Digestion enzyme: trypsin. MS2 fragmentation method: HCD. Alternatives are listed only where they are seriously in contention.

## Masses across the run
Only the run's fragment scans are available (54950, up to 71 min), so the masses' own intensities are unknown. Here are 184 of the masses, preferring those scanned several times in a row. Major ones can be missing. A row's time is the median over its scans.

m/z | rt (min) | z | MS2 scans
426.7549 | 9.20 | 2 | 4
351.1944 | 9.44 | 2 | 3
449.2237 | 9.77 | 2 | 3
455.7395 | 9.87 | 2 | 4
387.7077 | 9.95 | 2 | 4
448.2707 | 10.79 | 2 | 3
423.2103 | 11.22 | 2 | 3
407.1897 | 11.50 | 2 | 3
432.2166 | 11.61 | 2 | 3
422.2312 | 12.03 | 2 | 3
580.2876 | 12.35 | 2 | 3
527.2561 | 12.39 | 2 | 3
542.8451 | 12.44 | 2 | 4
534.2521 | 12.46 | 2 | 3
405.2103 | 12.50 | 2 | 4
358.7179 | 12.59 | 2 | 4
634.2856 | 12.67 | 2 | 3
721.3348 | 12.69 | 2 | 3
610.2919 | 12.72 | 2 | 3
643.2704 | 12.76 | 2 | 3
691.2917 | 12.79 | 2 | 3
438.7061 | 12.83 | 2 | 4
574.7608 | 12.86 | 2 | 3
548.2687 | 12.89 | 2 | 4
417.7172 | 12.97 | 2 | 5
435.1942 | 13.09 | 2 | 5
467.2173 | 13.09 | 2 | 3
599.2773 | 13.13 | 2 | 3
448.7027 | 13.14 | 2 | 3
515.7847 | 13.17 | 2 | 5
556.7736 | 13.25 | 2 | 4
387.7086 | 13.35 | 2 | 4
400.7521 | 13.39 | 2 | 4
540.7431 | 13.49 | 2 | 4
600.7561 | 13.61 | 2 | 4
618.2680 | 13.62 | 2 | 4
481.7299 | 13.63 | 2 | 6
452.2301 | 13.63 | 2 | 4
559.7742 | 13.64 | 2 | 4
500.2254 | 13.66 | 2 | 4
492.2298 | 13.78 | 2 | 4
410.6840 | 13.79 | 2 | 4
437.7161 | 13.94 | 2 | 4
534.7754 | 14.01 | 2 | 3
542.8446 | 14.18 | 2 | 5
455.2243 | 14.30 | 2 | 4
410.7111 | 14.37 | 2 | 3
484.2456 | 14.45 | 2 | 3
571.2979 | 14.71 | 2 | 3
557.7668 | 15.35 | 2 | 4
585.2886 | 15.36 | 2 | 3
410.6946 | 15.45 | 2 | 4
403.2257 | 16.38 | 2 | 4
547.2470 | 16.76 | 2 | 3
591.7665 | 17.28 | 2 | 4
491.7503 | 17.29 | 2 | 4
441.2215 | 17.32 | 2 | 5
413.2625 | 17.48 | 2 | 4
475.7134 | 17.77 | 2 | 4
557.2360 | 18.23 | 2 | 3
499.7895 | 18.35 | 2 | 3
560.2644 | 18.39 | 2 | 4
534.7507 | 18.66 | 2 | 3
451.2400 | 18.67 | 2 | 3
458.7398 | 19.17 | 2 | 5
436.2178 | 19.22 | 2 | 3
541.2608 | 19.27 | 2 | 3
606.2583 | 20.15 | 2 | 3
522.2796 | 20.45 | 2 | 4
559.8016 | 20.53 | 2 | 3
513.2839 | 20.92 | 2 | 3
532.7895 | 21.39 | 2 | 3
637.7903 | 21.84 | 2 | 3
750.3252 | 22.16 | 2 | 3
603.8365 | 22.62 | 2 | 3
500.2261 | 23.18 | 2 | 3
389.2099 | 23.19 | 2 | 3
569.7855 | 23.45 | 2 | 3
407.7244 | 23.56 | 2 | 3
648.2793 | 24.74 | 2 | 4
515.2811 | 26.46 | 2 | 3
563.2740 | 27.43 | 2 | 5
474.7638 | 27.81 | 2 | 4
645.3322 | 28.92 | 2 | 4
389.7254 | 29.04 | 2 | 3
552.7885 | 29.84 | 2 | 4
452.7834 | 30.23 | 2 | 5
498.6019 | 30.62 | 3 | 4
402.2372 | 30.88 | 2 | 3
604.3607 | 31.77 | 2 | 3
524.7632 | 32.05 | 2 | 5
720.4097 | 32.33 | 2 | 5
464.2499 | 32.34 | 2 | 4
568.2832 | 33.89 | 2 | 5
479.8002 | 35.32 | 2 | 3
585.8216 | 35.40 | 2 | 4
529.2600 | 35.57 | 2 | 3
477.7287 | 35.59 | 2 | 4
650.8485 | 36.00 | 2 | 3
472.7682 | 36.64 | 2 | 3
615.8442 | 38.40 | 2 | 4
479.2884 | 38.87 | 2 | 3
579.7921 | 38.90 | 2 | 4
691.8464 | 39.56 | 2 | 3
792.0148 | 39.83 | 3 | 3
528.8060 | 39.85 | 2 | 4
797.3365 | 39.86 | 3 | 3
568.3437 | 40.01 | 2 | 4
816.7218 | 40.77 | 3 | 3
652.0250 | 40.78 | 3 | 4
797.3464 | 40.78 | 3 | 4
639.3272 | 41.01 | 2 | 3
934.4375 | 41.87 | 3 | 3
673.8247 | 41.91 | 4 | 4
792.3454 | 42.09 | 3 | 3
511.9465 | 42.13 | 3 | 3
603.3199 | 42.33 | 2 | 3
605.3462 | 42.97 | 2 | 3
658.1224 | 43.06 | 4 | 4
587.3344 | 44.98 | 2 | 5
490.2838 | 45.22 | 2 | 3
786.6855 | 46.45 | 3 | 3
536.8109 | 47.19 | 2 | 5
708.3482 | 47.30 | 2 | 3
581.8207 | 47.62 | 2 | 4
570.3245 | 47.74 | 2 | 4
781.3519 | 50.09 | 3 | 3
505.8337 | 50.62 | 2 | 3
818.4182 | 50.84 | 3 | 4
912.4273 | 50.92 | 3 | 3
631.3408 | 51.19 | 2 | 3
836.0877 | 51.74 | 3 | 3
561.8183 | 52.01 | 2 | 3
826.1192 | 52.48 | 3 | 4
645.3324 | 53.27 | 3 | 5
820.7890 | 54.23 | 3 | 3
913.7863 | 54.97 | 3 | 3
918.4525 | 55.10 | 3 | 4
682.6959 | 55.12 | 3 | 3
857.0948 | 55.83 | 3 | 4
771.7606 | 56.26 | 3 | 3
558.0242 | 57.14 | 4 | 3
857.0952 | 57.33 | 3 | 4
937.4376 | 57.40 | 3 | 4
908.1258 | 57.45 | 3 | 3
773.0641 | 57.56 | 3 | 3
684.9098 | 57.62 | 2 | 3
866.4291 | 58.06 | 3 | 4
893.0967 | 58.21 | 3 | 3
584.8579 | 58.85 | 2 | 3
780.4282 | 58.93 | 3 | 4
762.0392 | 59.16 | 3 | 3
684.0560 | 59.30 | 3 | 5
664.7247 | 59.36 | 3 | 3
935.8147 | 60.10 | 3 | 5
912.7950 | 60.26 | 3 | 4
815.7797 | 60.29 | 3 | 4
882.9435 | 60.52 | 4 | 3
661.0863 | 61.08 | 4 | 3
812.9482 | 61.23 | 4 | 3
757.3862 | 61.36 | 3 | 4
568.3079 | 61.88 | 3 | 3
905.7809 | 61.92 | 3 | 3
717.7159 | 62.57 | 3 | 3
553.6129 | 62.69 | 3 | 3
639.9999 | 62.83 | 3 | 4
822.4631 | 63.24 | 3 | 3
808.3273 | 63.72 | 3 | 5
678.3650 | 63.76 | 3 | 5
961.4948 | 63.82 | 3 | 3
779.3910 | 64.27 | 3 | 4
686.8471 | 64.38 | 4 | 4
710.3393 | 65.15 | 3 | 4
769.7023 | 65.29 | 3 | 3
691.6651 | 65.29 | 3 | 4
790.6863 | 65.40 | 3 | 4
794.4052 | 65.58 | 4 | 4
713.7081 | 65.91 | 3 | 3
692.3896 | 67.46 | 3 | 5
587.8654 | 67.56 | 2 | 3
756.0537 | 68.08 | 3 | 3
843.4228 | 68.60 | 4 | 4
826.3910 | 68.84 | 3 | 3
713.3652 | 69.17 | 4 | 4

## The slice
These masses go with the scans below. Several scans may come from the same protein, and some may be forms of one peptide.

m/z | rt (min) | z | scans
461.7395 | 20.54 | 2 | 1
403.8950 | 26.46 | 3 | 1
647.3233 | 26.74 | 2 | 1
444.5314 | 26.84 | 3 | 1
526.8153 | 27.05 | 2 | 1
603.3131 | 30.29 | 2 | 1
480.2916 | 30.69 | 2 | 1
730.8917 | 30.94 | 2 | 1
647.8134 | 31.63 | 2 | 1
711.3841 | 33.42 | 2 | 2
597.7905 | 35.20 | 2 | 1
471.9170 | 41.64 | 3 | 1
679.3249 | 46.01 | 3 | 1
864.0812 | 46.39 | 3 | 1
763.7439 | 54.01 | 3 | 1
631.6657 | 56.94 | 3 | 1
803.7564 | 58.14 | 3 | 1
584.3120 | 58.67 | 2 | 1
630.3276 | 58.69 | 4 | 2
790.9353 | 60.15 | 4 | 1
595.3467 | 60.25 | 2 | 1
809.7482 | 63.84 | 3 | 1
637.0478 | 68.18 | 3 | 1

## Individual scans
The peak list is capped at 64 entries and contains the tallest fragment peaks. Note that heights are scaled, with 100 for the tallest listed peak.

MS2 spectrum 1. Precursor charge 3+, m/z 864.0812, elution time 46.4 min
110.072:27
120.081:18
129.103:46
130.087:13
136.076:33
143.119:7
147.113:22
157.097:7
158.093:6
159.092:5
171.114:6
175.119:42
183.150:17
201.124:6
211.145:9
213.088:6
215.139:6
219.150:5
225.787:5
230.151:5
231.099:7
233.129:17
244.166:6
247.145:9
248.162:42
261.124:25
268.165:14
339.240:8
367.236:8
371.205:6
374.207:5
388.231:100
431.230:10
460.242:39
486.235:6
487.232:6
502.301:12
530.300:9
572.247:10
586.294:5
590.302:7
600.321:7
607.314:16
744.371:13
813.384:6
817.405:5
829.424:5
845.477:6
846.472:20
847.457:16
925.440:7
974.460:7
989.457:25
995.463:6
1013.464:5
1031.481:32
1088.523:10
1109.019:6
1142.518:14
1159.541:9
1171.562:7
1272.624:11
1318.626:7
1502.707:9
Likeliest peptide: YPIGVASEGDVTELQGTEHFPDTK
Assignment confidence: 75%
Lower-ranked matches: anything else (25%)
Assigned peaks:
110.072 imm. H
120.081 imm. F
129.103 y1-H2O
130.087 y1-NH3
136.076 imm. Y
143.119 internal IG-CO
147.113 y1
157.097 internal GV
171.114 internal IG
183.150 internal PI-CO
201.124 internal VT
211.145 internal PI
213.088 internal PD
230.151 y2-H2O
231.099 internal TE
233.129 a2
248.162 y2
261.124 b2
268.165 internal PIG
367.236 internal PIGV
374.207 b3
431.230 b4
460.242 y4
502.301 a5
530.300 b5
607.314 y5
744.371 y6
817.405 b8
974.460 y8
989.457 b10
995.463 y18²⁺
1013.464 y9-H2O
1031.481 y9
1088.523 b11
1109.019 y21²⁺
1142.518 y10-NH3
1159.541 y10
1171.562 b12-H2O
1272.624 y11
1318.626 b13
1502.707 y13

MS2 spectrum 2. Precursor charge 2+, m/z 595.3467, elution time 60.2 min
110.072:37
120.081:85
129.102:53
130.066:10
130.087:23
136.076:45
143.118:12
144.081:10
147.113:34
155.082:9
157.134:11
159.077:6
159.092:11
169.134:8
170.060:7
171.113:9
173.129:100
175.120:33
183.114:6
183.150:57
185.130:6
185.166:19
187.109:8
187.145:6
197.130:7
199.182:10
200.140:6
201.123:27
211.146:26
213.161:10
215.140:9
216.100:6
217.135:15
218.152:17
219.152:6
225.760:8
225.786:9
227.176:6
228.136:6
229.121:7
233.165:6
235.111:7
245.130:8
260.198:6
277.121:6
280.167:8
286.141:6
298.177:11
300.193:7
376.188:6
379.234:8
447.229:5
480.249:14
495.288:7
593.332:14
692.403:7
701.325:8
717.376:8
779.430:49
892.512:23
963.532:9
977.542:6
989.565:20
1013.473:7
Likeliest peptide: SLPLSVLFDAK
Assignment confidence: 99%
Lower-ranked matches: none in contention
Assigned peaks:
120.081 imm. F
129.102 y1-H2O
130.087 y1-NH3
147.113 y1
173.129 a2
183.114 b2-H2O
183.150 internal LP-CO
185.166 internal VL-CO
187.109 internal SV
200.140 y2-H2O
201.123 b2
211.146 internal LP
213.161 internal VL
218.152 y2
280.167 b3-H2O
298.177 b3
300.193 internal LSV
376.188 internal LFD
480.249 y4
495.288 y9²⁺
593.332 y5
692.403 y6
779.430 y7
892.512 y8
989.565 y9

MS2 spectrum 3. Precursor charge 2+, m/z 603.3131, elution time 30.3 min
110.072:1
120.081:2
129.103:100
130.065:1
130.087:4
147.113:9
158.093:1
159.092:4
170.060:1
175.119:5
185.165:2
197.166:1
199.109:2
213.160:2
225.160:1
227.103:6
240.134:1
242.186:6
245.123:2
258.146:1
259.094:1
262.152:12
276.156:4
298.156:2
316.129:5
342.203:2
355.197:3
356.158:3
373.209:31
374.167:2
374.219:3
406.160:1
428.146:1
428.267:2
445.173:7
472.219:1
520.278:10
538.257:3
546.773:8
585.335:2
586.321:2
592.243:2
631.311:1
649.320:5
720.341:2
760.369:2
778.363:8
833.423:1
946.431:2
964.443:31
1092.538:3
Likeliest peptide: IKWEEFPEK
Assignment confidence: 99%
Lower-ranked matches: none in contention
Assigned peaks:
120.081 imm. F
129.103 y1-H2O
130.087 y1-NH3
147.113 y1
159.092 imm. W
199.109 internal PE-CO
225.160 b2-NH3
227.103 internal PE
242.186 b2
258.146 y2-H2O
259.094 internal EE
276.156 y2
316.129 internal WE
355.197 y3-H2O
373.209 y3
406.160 internal EEF
428.267 b3
445.173 internal WEE
520.278 y4
538.257 y8-NH3²⁺
546.773 y8²⁺
592.243 internal WEEF
631.311 y5-H2O
649.320 y5
778.363 y6
833.423 b6
946.431 y7-H2O
964.443 y7
1092.538 y8

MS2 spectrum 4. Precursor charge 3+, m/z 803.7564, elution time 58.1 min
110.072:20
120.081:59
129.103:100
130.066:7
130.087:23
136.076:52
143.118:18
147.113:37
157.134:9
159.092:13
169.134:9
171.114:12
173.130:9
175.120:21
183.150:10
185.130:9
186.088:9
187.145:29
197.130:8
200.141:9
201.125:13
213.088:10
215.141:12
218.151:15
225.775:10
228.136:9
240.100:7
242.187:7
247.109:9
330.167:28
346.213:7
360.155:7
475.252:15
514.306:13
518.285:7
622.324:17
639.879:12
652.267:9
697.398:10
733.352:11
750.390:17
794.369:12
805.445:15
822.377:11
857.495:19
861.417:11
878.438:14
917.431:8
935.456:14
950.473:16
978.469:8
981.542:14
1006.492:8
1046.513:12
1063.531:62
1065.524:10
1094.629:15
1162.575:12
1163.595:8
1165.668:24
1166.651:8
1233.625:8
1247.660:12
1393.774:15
Likeliest peptide: LKPDFYEGLLAVGQQQFEQAK
Assignment confidence: 99%
Lower-ranked matches: none in contention
Assigned peaks:
120.081 imm. F
129.103 y1-H2O
130.087 y1-NH3
136.076 imm. Y
143.118 internal GL-CO
147.113 y1
157.134 internal LA-CO
171.114 internal GL
185.130 internal LA
186.088 internal GQ
200.141 y2-H2O
201.125 y2-NH3
213.088 internal PD
218.151 y2
228.136 internal AVG
242.187 b2
346.213 y3
360.155 internal PDF
475.252 y4
622.324 y5
652.267 internal PDFYE
733.352 y6-NH3
750.390 y6
861.417 y7-NH3
878.438 y7
950.473 b8
1006.492 y8
1046.513 b9-NH3
1063.531 b9
1162.575 y10
1233.625 y11
1247.660 b11

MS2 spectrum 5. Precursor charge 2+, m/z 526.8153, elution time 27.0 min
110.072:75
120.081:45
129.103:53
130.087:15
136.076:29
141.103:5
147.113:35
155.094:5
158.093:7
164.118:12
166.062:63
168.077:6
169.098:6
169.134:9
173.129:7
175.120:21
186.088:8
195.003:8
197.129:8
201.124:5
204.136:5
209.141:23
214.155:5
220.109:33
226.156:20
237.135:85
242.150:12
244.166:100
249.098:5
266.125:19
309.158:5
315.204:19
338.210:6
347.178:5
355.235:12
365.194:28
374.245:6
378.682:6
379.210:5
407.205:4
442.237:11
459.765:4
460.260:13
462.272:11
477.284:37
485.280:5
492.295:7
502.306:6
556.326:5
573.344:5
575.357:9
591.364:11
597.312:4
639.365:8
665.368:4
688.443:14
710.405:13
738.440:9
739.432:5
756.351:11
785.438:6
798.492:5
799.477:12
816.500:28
Likeliest peptide: VHQLLFAPK
Assignment confidence: 99%
Lower-ranked matches: none in contention
Assigned peaks:
110.072 imm. H
120.081 imm. F
129.103 y1-H2O
130.087 y1-NH3
141.103 internal AP-CO
147.113 y1
169.098 internal AP
209.141 a2
214.155 internal QL-CO
226.156 y2-H2O
237.135 b2
242.150 internal QL
244.166 y2
266.125 internal HQ
315.204 y3
355.235 internal QLL
365.194 b3
374.245 internal LLF
379.210 internal HQL
462.272 y4
477.284 y8²⁺
492.295 internal HQLL
502.306 internal QLLF
575.357 y5
591.364 b5
688.443 y6
799.477 y7-NH3
816.500 y7

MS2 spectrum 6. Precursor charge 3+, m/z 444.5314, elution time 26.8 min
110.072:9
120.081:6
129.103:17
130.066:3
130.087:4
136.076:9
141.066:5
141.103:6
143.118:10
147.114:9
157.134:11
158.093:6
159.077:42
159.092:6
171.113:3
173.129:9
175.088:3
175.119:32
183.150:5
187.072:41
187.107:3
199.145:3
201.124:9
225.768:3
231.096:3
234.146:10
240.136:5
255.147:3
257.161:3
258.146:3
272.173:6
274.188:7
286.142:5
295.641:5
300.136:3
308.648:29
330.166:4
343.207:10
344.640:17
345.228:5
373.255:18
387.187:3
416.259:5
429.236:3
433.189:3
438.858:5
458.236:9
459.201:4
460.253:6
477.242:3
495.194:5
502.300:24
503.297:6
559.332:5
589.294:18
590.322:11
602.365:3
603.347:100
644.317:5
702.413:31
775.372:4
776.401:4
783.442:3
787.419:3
Likeliest peptide: NHIVADWDAPR with a calcium ion in place of two protons (+37.947 Da); the site is not settled
Assignment confidence: 90%
Lower-ranked matches: none in contention
Assigned peaks:
110.072 imm. H
158.093 y1-NH3
159.092 imm. W
175.119 y1
255.147 y2-NH3
272.173 y2
343.207 y3
344.640 b6²⁺
438.858 precursor-NH3³⁺
458.236 y4
495.194 b8²⁺
644.317 y5

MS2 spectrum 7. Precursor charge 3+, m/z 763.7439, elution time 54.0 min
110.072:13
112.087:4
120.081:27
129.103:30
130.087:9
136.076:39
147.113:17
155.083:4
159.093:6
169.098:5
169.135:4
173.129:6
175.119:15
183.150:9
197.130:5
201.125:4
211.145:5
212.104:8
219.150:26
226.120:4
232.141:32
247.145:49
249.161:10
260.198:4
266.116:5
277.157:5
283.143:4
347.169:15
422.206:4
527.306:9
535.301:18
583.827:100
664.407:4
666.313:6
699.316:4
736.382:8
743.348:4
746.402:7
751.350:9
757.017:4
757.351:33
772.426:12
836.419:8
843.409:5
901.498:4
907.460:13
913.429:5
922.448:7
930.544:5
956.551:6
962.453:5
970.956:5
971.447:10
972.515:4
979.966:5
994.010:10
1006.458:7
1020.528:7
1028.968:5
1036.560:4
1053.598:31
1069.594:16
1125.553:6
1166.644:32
Likeliest peptide: NPASYQISYLVPPIKLDENK
Assignment confidence: 90%
Lower-ranked matches: none in contention
Assigned peaks:
129.103 y1-H2O
130.087 y1-NH3
136.076 imm. Y
147.113 y1
212.104 b2
266.116 b3-NH3
283.143 b3
527.306 y9²⁺
664.407 internal PPIKLD
746.402 y6
757.351 b7-NH3
843.409 b8-H2O
956.551 y8
1006.458 b9-H2O
1036.560 y9-NH3
1053.598 y9

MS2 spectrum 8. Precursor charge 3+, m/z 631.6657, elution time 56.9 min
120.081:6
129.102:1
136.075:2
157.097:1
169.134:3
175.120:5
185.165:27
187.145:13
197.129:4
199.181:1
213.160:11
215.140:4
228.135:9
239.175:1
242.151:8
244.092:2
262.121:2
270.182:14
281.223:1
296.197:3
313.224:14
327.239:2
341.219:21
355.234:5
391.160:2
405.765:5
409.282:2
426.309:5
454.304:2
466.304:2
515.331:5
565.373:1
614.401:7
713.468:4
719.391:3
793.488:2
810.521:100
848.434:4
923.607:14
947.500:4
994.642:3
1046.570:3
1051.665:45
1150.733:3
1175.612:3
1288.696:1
Likeliest peptide: TLFNELEVVEGMKLDR
Assignment confidence: 90%
Lower-ranked matches: none in contention
Assigned peaks:
120.081 imm. F
175.120 y1
187.145 a2
197.129 b2-H2O
215.140 b2
719.391 y6
848.434 y7
947.500 y8
1046.570 y9
1175.612 y10
1288.696 y11
Likely interfering peptide: IVGALPVVGLVAR (2+), giving b2 213.160, b3 270.182, b4 341.219, b5 454.304, y5 515.331, y6 614.401, y7 713.468, y8 810.521, y9 923.607, y10 994.642, y11 1051.665, y12 1150.733

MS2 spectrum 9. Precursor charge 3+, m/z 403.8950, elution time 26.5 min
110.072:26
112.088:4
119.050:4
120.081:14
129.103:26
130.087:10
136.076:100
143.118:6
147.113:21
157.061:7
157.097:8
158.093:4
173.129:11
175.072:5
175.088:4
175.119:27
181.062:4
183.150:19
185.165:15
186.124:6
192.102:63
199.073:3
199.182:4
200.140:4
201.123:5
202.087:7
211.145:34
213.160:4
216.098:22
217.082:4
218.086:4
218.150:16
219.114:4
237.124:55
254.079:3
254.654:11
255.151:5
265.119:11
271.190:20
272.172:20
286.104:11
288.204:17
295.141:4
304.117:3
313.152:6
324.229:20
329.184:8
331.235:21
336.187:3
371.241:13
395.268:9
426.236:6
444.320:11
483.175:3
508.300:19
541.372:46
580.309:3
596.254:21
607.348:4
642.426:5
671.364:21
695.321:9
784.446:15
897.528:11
Likeliest peptide: PSQLLYHVPR
Assignment confidence: 50%
Lower-ranked matches: PSQILYHVPR (50%)
The sequence fits with Ile and with Leu.
Assigned peaks under the best match:
110.072 imm. H
112.088 imm. R-NH3
136.076 imm. Y
157.097 a2
158.093 y1-NH3
175.119 y1
186.124 y3²⁺
254.654 y4²⁺
272.172 y2
295.141 b3-H2O
313.152 b3
329.184 internal SQL
336.187 y5²⁺
371.241 y3
426.236 b4
508.300 y4
671.364 y5
784.446 y6
897.528 y7

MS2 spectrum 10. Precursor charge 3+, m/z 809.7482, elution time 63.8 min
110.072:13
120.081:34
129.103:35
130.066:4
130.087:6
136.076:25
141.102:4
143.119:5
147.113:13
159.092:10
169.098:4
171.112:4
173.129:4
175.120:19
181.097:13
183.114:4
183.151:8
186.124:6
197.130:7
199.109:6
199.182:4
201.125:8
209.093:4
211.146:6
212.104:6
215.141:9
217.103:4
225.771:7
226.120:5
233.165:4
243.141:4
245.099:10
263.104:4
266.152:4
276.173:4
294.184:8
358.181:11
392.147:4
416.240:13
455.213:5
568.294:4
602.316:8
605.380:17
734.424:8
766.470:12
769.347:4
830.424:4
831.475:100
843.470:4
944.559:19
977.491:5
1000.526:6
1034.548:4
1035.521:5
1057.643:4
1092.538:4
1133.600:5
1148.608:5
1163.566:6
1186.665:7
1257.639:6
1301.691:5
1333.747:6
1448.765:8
Likeliest peptide: M(ox)PLGSEYGKFDELLPEGFLIR
Assignment confidence: 99%
Lower-ranked matches: none in contention
Assigned peaks:
120.081 imm. F
136.076 imm. Y
143.119 internal LG-CO
171.112 internal LG
175.120 y1
181.097 b2-CH4SO
183.151 internal PL-CO
186.124 internal GK
211.146 internal PL
217.103 a2
245.099 b2
263.104 internal FD
276.173 internal KF
294.184 b3-CH4SO
358.181 b3
392.147 internal FDE
416.240 y7²⁺
605.380 y5
734.424 y6
831.475 y7
944.559 y8
1035.521 y18²⁺
1057.643 y9
1448.765 y12

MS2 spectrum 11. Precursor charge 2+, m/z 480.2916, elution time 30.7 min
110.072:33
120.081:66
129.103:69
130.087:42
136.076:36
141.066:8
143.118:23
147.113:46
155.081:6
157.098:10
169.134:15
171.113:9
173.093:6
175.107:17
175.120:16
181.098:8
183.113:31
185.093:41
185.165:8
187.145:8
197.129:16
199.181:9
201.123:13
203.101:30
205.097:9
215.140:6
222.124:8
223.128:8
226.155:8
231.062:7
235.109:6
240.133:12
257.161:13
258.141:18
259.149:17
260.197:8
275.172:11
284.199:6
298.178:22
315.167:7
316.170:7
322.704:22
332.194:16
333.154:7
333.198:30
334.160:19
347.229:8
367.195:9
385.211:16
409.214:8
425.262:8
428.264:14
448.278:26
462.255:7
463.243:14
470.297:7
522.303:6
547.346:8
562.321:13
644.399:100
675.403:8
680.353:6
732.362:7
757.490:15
Likeliest peptide: TTIPVTSLK
Assignment confidence: 99%
Lower-ranked matches: none in contention
Assigned peaks:
129.103 y1-H2O
130.087 y1-NH3
147.113 y1
175.107 a2
185.093 b2-H2O
203.101 b2
260.197 y2
298.178 b3-H2O
322.704 y6²⁺
347.229 y3
385.211 internal PVTS
448.278 y4
547.346 y5
644.399 y6
757.490 y7

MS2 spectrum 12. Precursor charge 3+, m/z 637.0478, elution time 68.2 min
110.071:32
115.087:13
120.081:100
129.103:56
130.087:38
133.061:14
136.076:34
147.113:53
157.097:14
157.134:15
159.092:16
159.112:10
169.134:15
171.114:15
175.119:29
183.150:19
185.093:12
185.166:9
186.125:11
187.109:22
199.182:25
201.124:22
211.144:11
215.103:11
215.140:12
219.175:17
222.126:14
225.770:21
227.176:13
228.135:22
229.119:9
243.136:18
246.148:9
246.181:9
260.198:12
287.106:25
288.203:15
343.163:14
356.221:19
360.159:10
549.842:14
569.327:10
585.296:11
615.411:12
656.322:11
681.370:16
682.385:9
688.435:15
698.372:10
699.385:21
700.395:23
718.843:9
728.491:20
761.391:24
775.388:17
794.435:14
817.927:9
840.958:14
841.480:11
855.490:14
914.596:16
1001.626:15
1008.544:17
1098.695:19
Likeliest peptide: ILENVEIPSSVLELLIK
Assignment confidence: 99%
Lower-ranked matches: none in contention
Assigned peaks:
129.103 y1-H2O
130.087 y1-NH3
147.113 y1
199.182 a2
227.176 b2
260.198 y2
343.163 internal ENV
356.221 b3
549.842 y10²⁺
569.327 b5
615.411 y5
698.372 b6
728.491 y6
794.435 b7-NH3
914.596 y8
1001.626 y9
1098.695 y10

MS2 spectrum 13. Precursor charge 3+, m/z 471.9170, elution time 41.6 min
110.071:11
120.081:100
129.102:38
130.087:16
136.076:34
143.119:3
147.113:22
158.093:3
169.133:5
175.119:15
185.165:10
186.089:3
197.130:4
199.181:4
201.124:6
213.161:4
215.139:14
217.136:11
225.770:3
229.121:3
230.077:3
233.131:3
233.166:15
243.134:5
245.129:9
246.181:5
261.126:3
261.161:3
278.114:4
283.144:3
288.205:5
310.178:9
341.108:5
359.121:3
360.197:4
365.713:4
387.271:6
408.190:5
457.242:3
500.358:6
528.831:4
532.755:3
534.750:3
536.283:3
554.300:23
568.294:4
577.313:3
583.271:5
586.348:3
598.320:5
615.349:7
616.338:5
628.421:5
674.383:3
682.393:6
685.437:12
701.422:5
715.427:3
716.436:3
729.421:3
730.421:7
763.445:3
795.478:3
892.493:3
Likeliest peptide: FLEDNLKPFYK
Assignment confidence: 99%
Lower-ranked matches: none in contention
Assigned peaks:
120.081 imm. F
129.102 y1-H2O
130.087 y1-NH3
136.076 imm. Y
147.113 y1
215.139 internal LE-CO
217.136 internal PF-CO
230.077 internal DN
233.166 a2
243.134 internal LE
245.129 internal PF
261.161 b2
310.178 y2
341.108 internal EDN-H2O
359.121 internal EDN
408.190 internal PFY
457.242 y3
554.300 y4
568.294 y9-H2O²⁺
682.393 y5
795.478 y6
892.493 y7-NH3

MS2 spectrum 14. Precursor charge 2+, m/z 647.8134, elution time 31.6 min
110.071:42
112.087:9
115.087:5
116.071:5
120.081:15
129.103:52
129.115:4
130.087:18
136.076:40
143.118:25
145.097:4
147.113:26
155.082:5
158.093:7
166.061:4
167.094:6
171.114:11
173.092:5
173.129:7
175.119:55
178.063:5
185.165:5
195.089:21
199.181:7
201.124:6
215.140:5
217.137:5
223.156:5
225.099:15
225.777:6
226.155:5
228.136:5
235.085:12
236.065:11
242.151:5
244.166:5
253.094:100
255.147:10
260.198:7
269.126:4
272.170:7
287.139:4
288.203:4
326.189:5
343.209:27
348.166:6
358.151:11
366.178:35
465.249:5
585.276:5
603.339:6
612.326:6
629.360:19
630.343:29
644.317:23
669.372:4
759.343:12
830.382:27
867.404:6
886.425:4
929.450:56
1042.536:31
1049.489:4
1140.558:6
Relative to scan 6, the neutral mass is about 36.96 Da lighter. Shared peaks include that scan's y1, y2, y3 and y5.
Likeliest peptide: N(deam)HIVADWDAPR
Assignment confidence: 99%
Lower-ranked matches: none in contention
Assigned peaks:
110.071 imm. H
112.087 imm. R-NH3
129.115 imm. R
143.118 internal VA-CO
158.093 y1-NH3
171.114 internal VA
175.119 y1
225.099 a2
235.085 b2-H2O
236.065 b2-NH3
253.094 b2
255.147 y2-NH3
272.170 y2
343.209 y3
348.166 b3-H2O
366.178 b3
465.249 b4
644.317 y5
759.343 y6
830.382 y7
929.450 y8
1042.536 y9

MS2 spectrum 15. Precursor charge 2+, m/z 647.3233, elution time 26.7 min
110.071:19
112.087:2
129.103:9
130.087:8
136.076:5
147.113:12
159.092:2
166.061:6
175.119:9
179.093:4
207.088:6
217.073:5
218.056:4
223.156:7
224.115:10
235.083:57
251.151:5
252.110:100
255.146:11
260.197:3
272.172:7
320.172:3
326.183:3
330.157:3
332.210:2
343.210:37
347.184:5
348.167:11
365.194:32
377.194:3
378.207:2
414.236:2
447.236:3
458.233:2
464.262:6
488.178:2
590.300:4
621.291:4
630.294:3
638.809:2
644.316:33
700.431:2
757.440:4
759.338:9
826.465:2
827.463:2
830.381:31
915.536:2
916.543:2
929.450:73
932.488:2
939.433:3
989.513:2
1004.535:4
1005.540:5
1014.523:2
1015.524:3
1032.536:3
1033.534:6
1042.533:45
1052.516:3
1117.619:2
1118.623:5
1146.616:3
Against scan 14, this peptide measures about 0.98 Da lighter. The peaks in common include scan 14's y1, y2, y3, y5, y6, y7, y8 and y9. Shifted by that mass: scan 14's b2 to 252.110, b3 to 365.194, b4 to 464.262.
Likeliest peptide: NHIVADWDAPR
Assignment confidence: 99%
Lower-ranked matches: none in contention
Assigned peaks:
110.071 imm. H
112.087 imm. R-NH3
159.092 imm. W
175.119 y1
223.156 internal HI-CO
224.115 a2
235.083 b2-NH3
251.151 internal HI
252.110 b2
255.146 y2-NH3
272.172 y2
326.183 y3-NH3
343.210 y3
347.184 b3-H2O
348.167 b3-NH3
365.194 b3
447.236 b4-NH3
458.233 y4
464.262 b4
488.178 internal ADWD
590.300 y10²⁺
638.809 precursor-NH3²⁺
644.316 y5
759.338 y6
830.381 y7
929.450 y8
1042.533 y9

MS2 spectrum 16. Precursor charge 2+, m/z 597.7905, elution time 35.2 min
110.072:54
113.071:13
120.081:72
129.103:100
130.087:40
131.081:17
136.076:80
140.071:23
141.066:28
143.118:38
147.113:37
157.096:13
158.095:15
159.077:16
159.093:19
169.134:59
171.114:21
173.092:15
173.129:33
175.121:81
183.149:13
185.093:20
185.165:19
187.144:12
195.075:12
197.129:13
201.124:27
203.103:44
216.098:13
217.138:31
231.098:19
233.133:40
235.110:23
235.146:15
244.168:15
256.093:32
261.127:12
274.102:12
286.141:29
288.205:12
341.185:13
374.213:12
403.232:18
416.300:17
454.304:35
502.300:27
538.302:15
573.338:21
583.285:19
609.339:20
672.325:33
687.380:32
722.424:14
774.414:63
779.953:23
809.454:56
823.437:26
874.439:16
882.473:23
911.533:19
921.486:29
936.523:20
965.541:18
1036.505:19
Likeliest peptide: GTDFSNAVLDR
Assignment confidence: 99%
Lower-ranked matches: none in contention
Assigned peaks:
120.081 imm. F
131.081 a2
141.066 b2-H2O
158.095 y1-NH3
159.077 b2
175.121 y1
256.093 b3-H2O
274.102 b3
403.232 y3
502.300 y4
573.338 y5
687.380 y6
774.414 y7
921.486 y8
1036.505 y9

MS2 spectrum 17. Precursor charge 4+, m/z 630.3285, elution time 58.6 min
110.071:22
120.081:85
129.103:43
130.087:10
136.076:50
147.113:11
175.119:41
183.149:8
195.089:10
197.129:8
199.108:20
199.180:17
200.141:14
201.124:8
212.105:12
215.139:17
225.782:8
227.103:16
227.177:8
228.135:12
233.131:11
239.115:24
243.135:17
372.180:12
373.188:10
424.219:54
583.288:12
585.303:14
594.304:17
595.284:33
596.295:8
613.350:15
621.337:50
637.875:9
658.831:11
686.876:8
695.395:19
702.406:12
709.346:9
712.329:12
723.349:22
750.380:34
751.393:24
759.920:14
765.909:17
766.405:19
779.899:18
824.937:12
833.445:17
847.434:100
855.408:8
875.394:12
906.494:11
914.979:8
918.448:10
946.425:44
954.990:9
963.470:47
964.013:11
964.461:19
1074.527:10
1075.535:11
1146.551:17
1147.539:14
Likeliest peptide: RPVDDEYAKLEEILPEGFLER
Assignment confidence: 99%
Lower-ranked matches: none in contention
Assigned peaks:
120.081 imm. F
136.076 imm. Y
175.119 y1
197.129 internal PV
199.108 internal PE-CO
199.180 internal IL-CO
200.141 internal AK
215.139 internal LE-CO
227.103 internal PE
227.177 internal IL
243.135 internal LE
372.180 internal LEE
424.219 y7²⁺
583.288 b5
585.303 b10-H2O²⁺
594.304 b10²⁺
621.337 y5
658.831 b11²⁺
712.329 b6
723.349 b12²⁺
750.380 y6
779.899 b13²⁺
847.434 y7
875.394 b7
946.425 b8
1074.527 b9
1075.535 b9 isotope

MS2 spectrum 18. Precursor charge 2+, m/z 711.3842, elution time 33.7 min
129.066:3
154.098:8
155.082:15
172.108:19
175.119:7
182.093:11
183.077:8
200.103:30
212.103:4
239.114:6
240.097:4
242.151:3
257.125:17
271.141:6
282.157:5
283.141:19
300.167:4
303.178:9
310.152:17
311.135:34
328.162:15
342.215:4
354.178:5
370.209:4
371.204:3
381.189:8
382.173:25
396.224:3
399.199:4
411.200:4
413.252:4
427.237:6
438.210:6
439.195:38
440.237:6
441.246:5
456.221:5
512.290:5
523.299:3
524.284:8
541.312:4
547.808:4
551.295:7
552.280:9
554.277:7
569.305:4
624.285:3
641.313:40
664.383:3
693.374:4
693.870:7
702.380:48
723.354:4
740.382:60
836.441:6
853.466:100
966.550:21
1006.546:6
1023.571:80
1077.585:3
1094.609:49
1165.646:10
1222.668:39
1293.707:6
Likeliest peptide: QAGAAGIIVSNHGAR
Assignment confidence: 99%
Lower-ranked matches: none in contention
Assigned peaks:
129.066 internal AG
172.108 a2
175.119 y1
182.093 b2-H2O
183.077 b2-NH3
200.103 b2
239.114 b3-H2O
240.097 b3-NH3
242.151 internal AGI
257.125 b3
271.141 internal AGAA
300.167 a4
303.178 y3
310.152 b4-H2O
311.135 b4-NH3
328.162 b4
371.204 a5
381.189 b5-H2O
382.173 b5-NH3
399.199 b5
427.237 y8²⁺
438.210 b6-H2O
439.195 b6-NH3
440.237 y4
456.221 b6
512.290 y10²⁺
541.312 a7
547.808 y11²⁺
551.295 b7-H2O
552.280 b7-NH3
554.277 y5
569.305 b7
624.285 y6-NH3
641.313 y6
664.383 b8-H2O
702.380 precursor-H2O²⁺
723.354 y7-NH3
740.382 y7
836.441 y8-NH3
853.466 y8
966.550 y9
1006.546 y10-NH3
1023.571 y10
1077.585 y11-NH3
1094.609 y11
1165.646 y12
1222.668 y13
1293.707 y14

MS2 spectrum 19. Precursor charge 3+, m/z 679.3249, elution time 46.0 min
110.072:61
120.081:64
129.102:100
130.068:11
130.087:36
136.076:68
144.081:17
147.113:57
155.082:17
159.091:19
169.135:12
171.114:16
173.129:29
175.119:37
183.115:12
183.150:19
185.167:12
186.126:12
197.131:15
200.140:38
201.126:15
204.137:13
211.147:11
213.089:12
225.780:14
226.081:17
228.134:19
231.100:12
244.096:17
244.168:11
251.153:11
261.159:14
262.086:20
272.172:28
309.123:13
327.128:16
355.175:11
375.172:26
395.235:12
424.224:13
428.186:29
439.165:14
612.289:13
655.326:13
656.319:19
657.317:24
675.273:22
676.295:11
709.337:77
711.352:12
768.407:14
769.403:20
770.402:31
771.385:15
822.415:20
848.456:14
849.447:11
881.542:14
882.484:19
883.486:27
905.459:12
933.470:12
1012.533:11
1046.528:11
Likeliest peptide: M(ox)NIADNPTNVQLPGMYNK
Assignment confidence: 99%
Lower-ranked matches: none in contention
Assigned peaks:
129.102 y1-H2O
130.087 y1-NH3
136.076 imm. Y
147.113 y1
261.159 y2
262.086 b2
355.175 y6²⁺
375.172 b3
424.224 y3
612.289 y5
675.273 b6
709.337 y6
822.415 y7

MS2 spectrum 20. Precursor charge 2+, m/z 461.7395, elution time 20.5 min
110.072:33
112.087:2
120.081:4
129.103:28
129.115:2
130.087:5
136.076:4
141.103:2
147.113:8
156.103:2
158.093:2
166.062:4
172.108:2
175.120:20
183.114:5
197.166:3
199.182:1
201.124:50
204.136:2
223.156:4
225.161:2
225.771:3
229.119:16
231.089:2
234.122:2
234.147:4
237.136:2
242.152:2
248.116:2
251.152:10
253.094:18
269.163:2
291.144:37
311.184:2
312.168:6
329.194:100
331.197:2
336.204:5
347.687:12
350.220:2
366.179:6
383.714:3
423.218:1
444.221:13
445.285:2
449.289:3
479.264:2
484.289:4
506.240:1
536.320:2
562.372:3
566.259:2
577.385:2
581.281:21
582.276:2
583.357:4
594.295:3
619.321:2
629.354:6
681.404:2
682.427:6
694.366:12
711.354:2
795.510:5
Likeliest peptide: EVIHDPGR
Assignment confidence: 98%
Lower-ranked matches: none in contention
Assigned peaks:
110.072 imm. H
112.087 imm. R-NH3
129.115 imm. R
158.093 y1-NH3
175.120 y1
201.124 a2
223.156 internal IH-CO
229.119 b2
251.152 internal IH
253.094 internal HD
291.144 y5²⁺
311.184 y3-H2O
312.168 y3-NH3
329.194 y3
347.687 y6²⁺
350.220 internal VIH
366.179 internal IHD
444.221 y4
479.264 b4
581.281 y5
594.295 b5
694.366 y6

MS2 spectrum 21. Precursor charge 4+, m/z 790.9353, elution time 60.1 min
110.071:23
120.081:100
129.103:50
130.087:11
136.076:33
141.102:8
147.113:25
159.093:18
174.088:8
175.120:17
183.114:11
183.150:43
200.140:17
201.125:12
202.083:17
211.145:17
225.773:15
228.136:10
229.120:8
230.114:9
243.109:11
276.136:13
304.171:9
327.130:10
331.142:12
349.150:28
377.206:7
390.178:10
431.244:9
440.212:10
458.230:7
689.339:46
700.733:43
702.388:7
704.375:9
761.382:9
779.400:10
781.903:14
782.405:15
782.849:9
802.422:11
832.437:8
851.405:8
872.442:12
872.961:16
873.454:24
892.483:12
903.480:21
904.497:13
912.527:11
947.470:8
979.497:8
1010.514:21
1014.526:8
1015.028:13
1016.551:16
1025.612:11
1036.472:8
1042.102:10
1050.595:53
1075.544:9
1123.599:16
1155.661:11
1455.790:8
Likeliest peptide: NSFFQNIPIPPVHTLGPLIKQDEVVTEK
Assignment confidence: 90%
Lower-ranked matches: none in contention
Assigned peaks:
110.071 imm. H
120.081 imm. F
129.103 y1-H2O
130.087 y1-NH3
147.113 y1
174.088 a2
202.083 b2
331.142 b3-H2O
349.150 b3
377.206 y3
390.178 internal FQN
431.244 internal PPVH
700.733 y19³⁺
704.375 y6
851.405 b7
872.961 b16-H2O²⁺
873.454 b16-NH3²⁺
947.470 y8
1050.595 y19²⁺
1075.544 y9
1155.661 y21²⁺
1455.790 y13

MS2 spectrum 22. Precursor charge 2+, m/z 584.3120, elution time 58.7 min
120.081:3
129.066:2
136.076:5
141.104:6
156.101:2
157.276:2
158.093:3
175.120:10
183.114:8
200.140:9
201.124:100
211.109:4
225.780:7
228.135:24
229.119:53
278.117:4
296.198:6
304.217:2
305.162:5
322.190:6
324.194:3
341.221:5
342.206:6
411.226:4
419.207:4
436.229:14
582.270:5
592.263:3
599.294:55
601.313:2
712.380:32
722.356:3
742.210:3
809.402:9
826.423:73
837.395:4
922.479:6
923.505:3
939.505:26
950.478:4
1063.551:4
Likeliest peptide: DLLNIYNFR
Assignment confidence: 50%
Lower-ranked matches: DLLNLYNFR (50%)
The sequence fits with Ile and with Leu.
Assigned peaks under the best match:
120.081 imm. F
136.076 imm. Y
158.093 y1-NH3
175.120 y1
200.140 internal LN-CO
201.124 a2
211.109 b2-H2O
228.135 internal LN
229.119 b2
305.162 y2-NH3
322.190 y2
324.194 b3-H2O
341.221 internal LLN
342.206 b3
419.207 y3-NH3
436.229 y3
582.270 y4-NH3
599.294 y4
712.380 y5
809.402 y6-NH3
826.423 y6
922.479 y7-NH3
939.505 y7

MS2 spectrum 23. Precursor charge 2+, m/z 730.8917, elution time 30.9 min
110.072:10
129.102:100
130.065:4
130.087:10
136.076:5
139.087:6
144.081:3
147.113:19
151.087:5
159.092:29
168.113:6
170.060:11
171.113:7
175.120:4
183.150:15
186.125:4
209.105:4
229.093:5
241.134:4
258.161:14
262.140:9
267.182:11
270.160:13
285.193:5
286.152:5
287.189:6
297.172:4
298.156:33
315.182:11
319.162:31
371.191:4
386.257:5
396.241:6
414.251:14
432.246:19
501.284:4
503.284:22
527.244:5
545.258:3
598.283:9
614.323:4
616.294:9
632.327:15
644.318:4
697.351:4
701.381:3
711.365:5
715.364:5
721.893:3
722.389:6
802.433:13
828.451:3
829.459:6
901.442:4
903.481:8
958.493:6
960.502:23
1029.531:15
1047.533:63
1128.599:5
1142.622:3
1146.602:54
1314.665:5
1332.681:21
Likeliest peptide: KWVSGTGIEAIGDK
Assignment confidence: 99%
Lower-ranked matches: none in contention
Assigned peaks:
129.102 y1-H2O
130.087 y1-NH3
147.113 y1
159.092 imm. W
171.113 internal GI
262.140 y2
287.189 a2
297.172 b2-H2O
298.156 b2-NH3
315.182 b2
319.162 y3
371.191 internal GIEA
386.257 a3
396.241 b3-H2O
414.251 b3
432.246 y4
501.284 b4
503.284 y5
632.327 y6
721.893 precursor-H2O²⁺
722.389 precursor-H2O²⁺ isotope
802.433 y8
829.459 b8
903.481 y9
958.493 b9
960.502 y10
1029.531 b10
1047.533 y11
1128.599 y12-H2O
1142.622 b11
1146.602 y12
1314.665 b13
1332.681 y13

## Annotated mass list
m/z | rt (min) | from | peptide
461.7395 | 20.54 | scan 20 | EVIHDPGR
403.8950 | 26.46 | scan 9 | PSQLLYHVPR (I or L uncertain)
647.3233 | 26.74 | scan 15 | NHIVADWDAPR
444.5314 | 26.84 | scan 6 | NHIVADWDAPR with a calcium ion in place of two protons (+37.947 Da); the site is not settled
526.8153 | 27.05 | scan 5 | VHQLLFAPK
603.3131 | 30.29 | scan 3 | IKWEEFPEK
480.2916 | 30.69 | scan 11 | TTIPVTSLK
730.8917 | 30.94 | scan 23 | KWVSGTGIEAIGDK
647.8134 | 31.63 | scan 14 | N(deam)HIVADWDAPR
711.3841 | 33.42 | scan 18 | QAGAAGIIVSNHGAR
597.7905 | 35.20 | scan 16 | GTDFSNAVLDR
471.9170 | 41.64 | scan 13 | FLEDNLKPFYK
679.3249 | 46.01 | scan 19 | M(ox)NIADNPTNVQLPGMYNK
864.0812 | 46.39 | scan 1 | YPIGVASEGDVTELQGTEHFPDTK (uncertain)
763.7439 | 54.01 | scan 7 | NPASYQISYLVPPIKLDENK
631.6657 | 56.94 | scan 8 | TLFNELEVVEGMKLDR
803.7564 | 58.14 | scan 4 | LKPDFYEGLLAVGQQQFEQAK
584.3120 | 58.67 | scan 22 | DLLNIYNFR (I or L uncertain)
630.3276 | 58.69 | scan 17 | RPVDDEYAKLEEILPEGFLER
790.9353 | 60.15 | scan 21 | NSFFQNIPIPPVHTLGPLIKQDEVVTEK
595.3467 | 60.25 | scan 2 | SLPLSVLFDAK
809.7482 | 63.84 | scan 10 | M(ox)PLGSEYGKFDELLPEGFLIR
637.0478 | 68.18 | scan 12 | ILENVEIPSSVLELLIK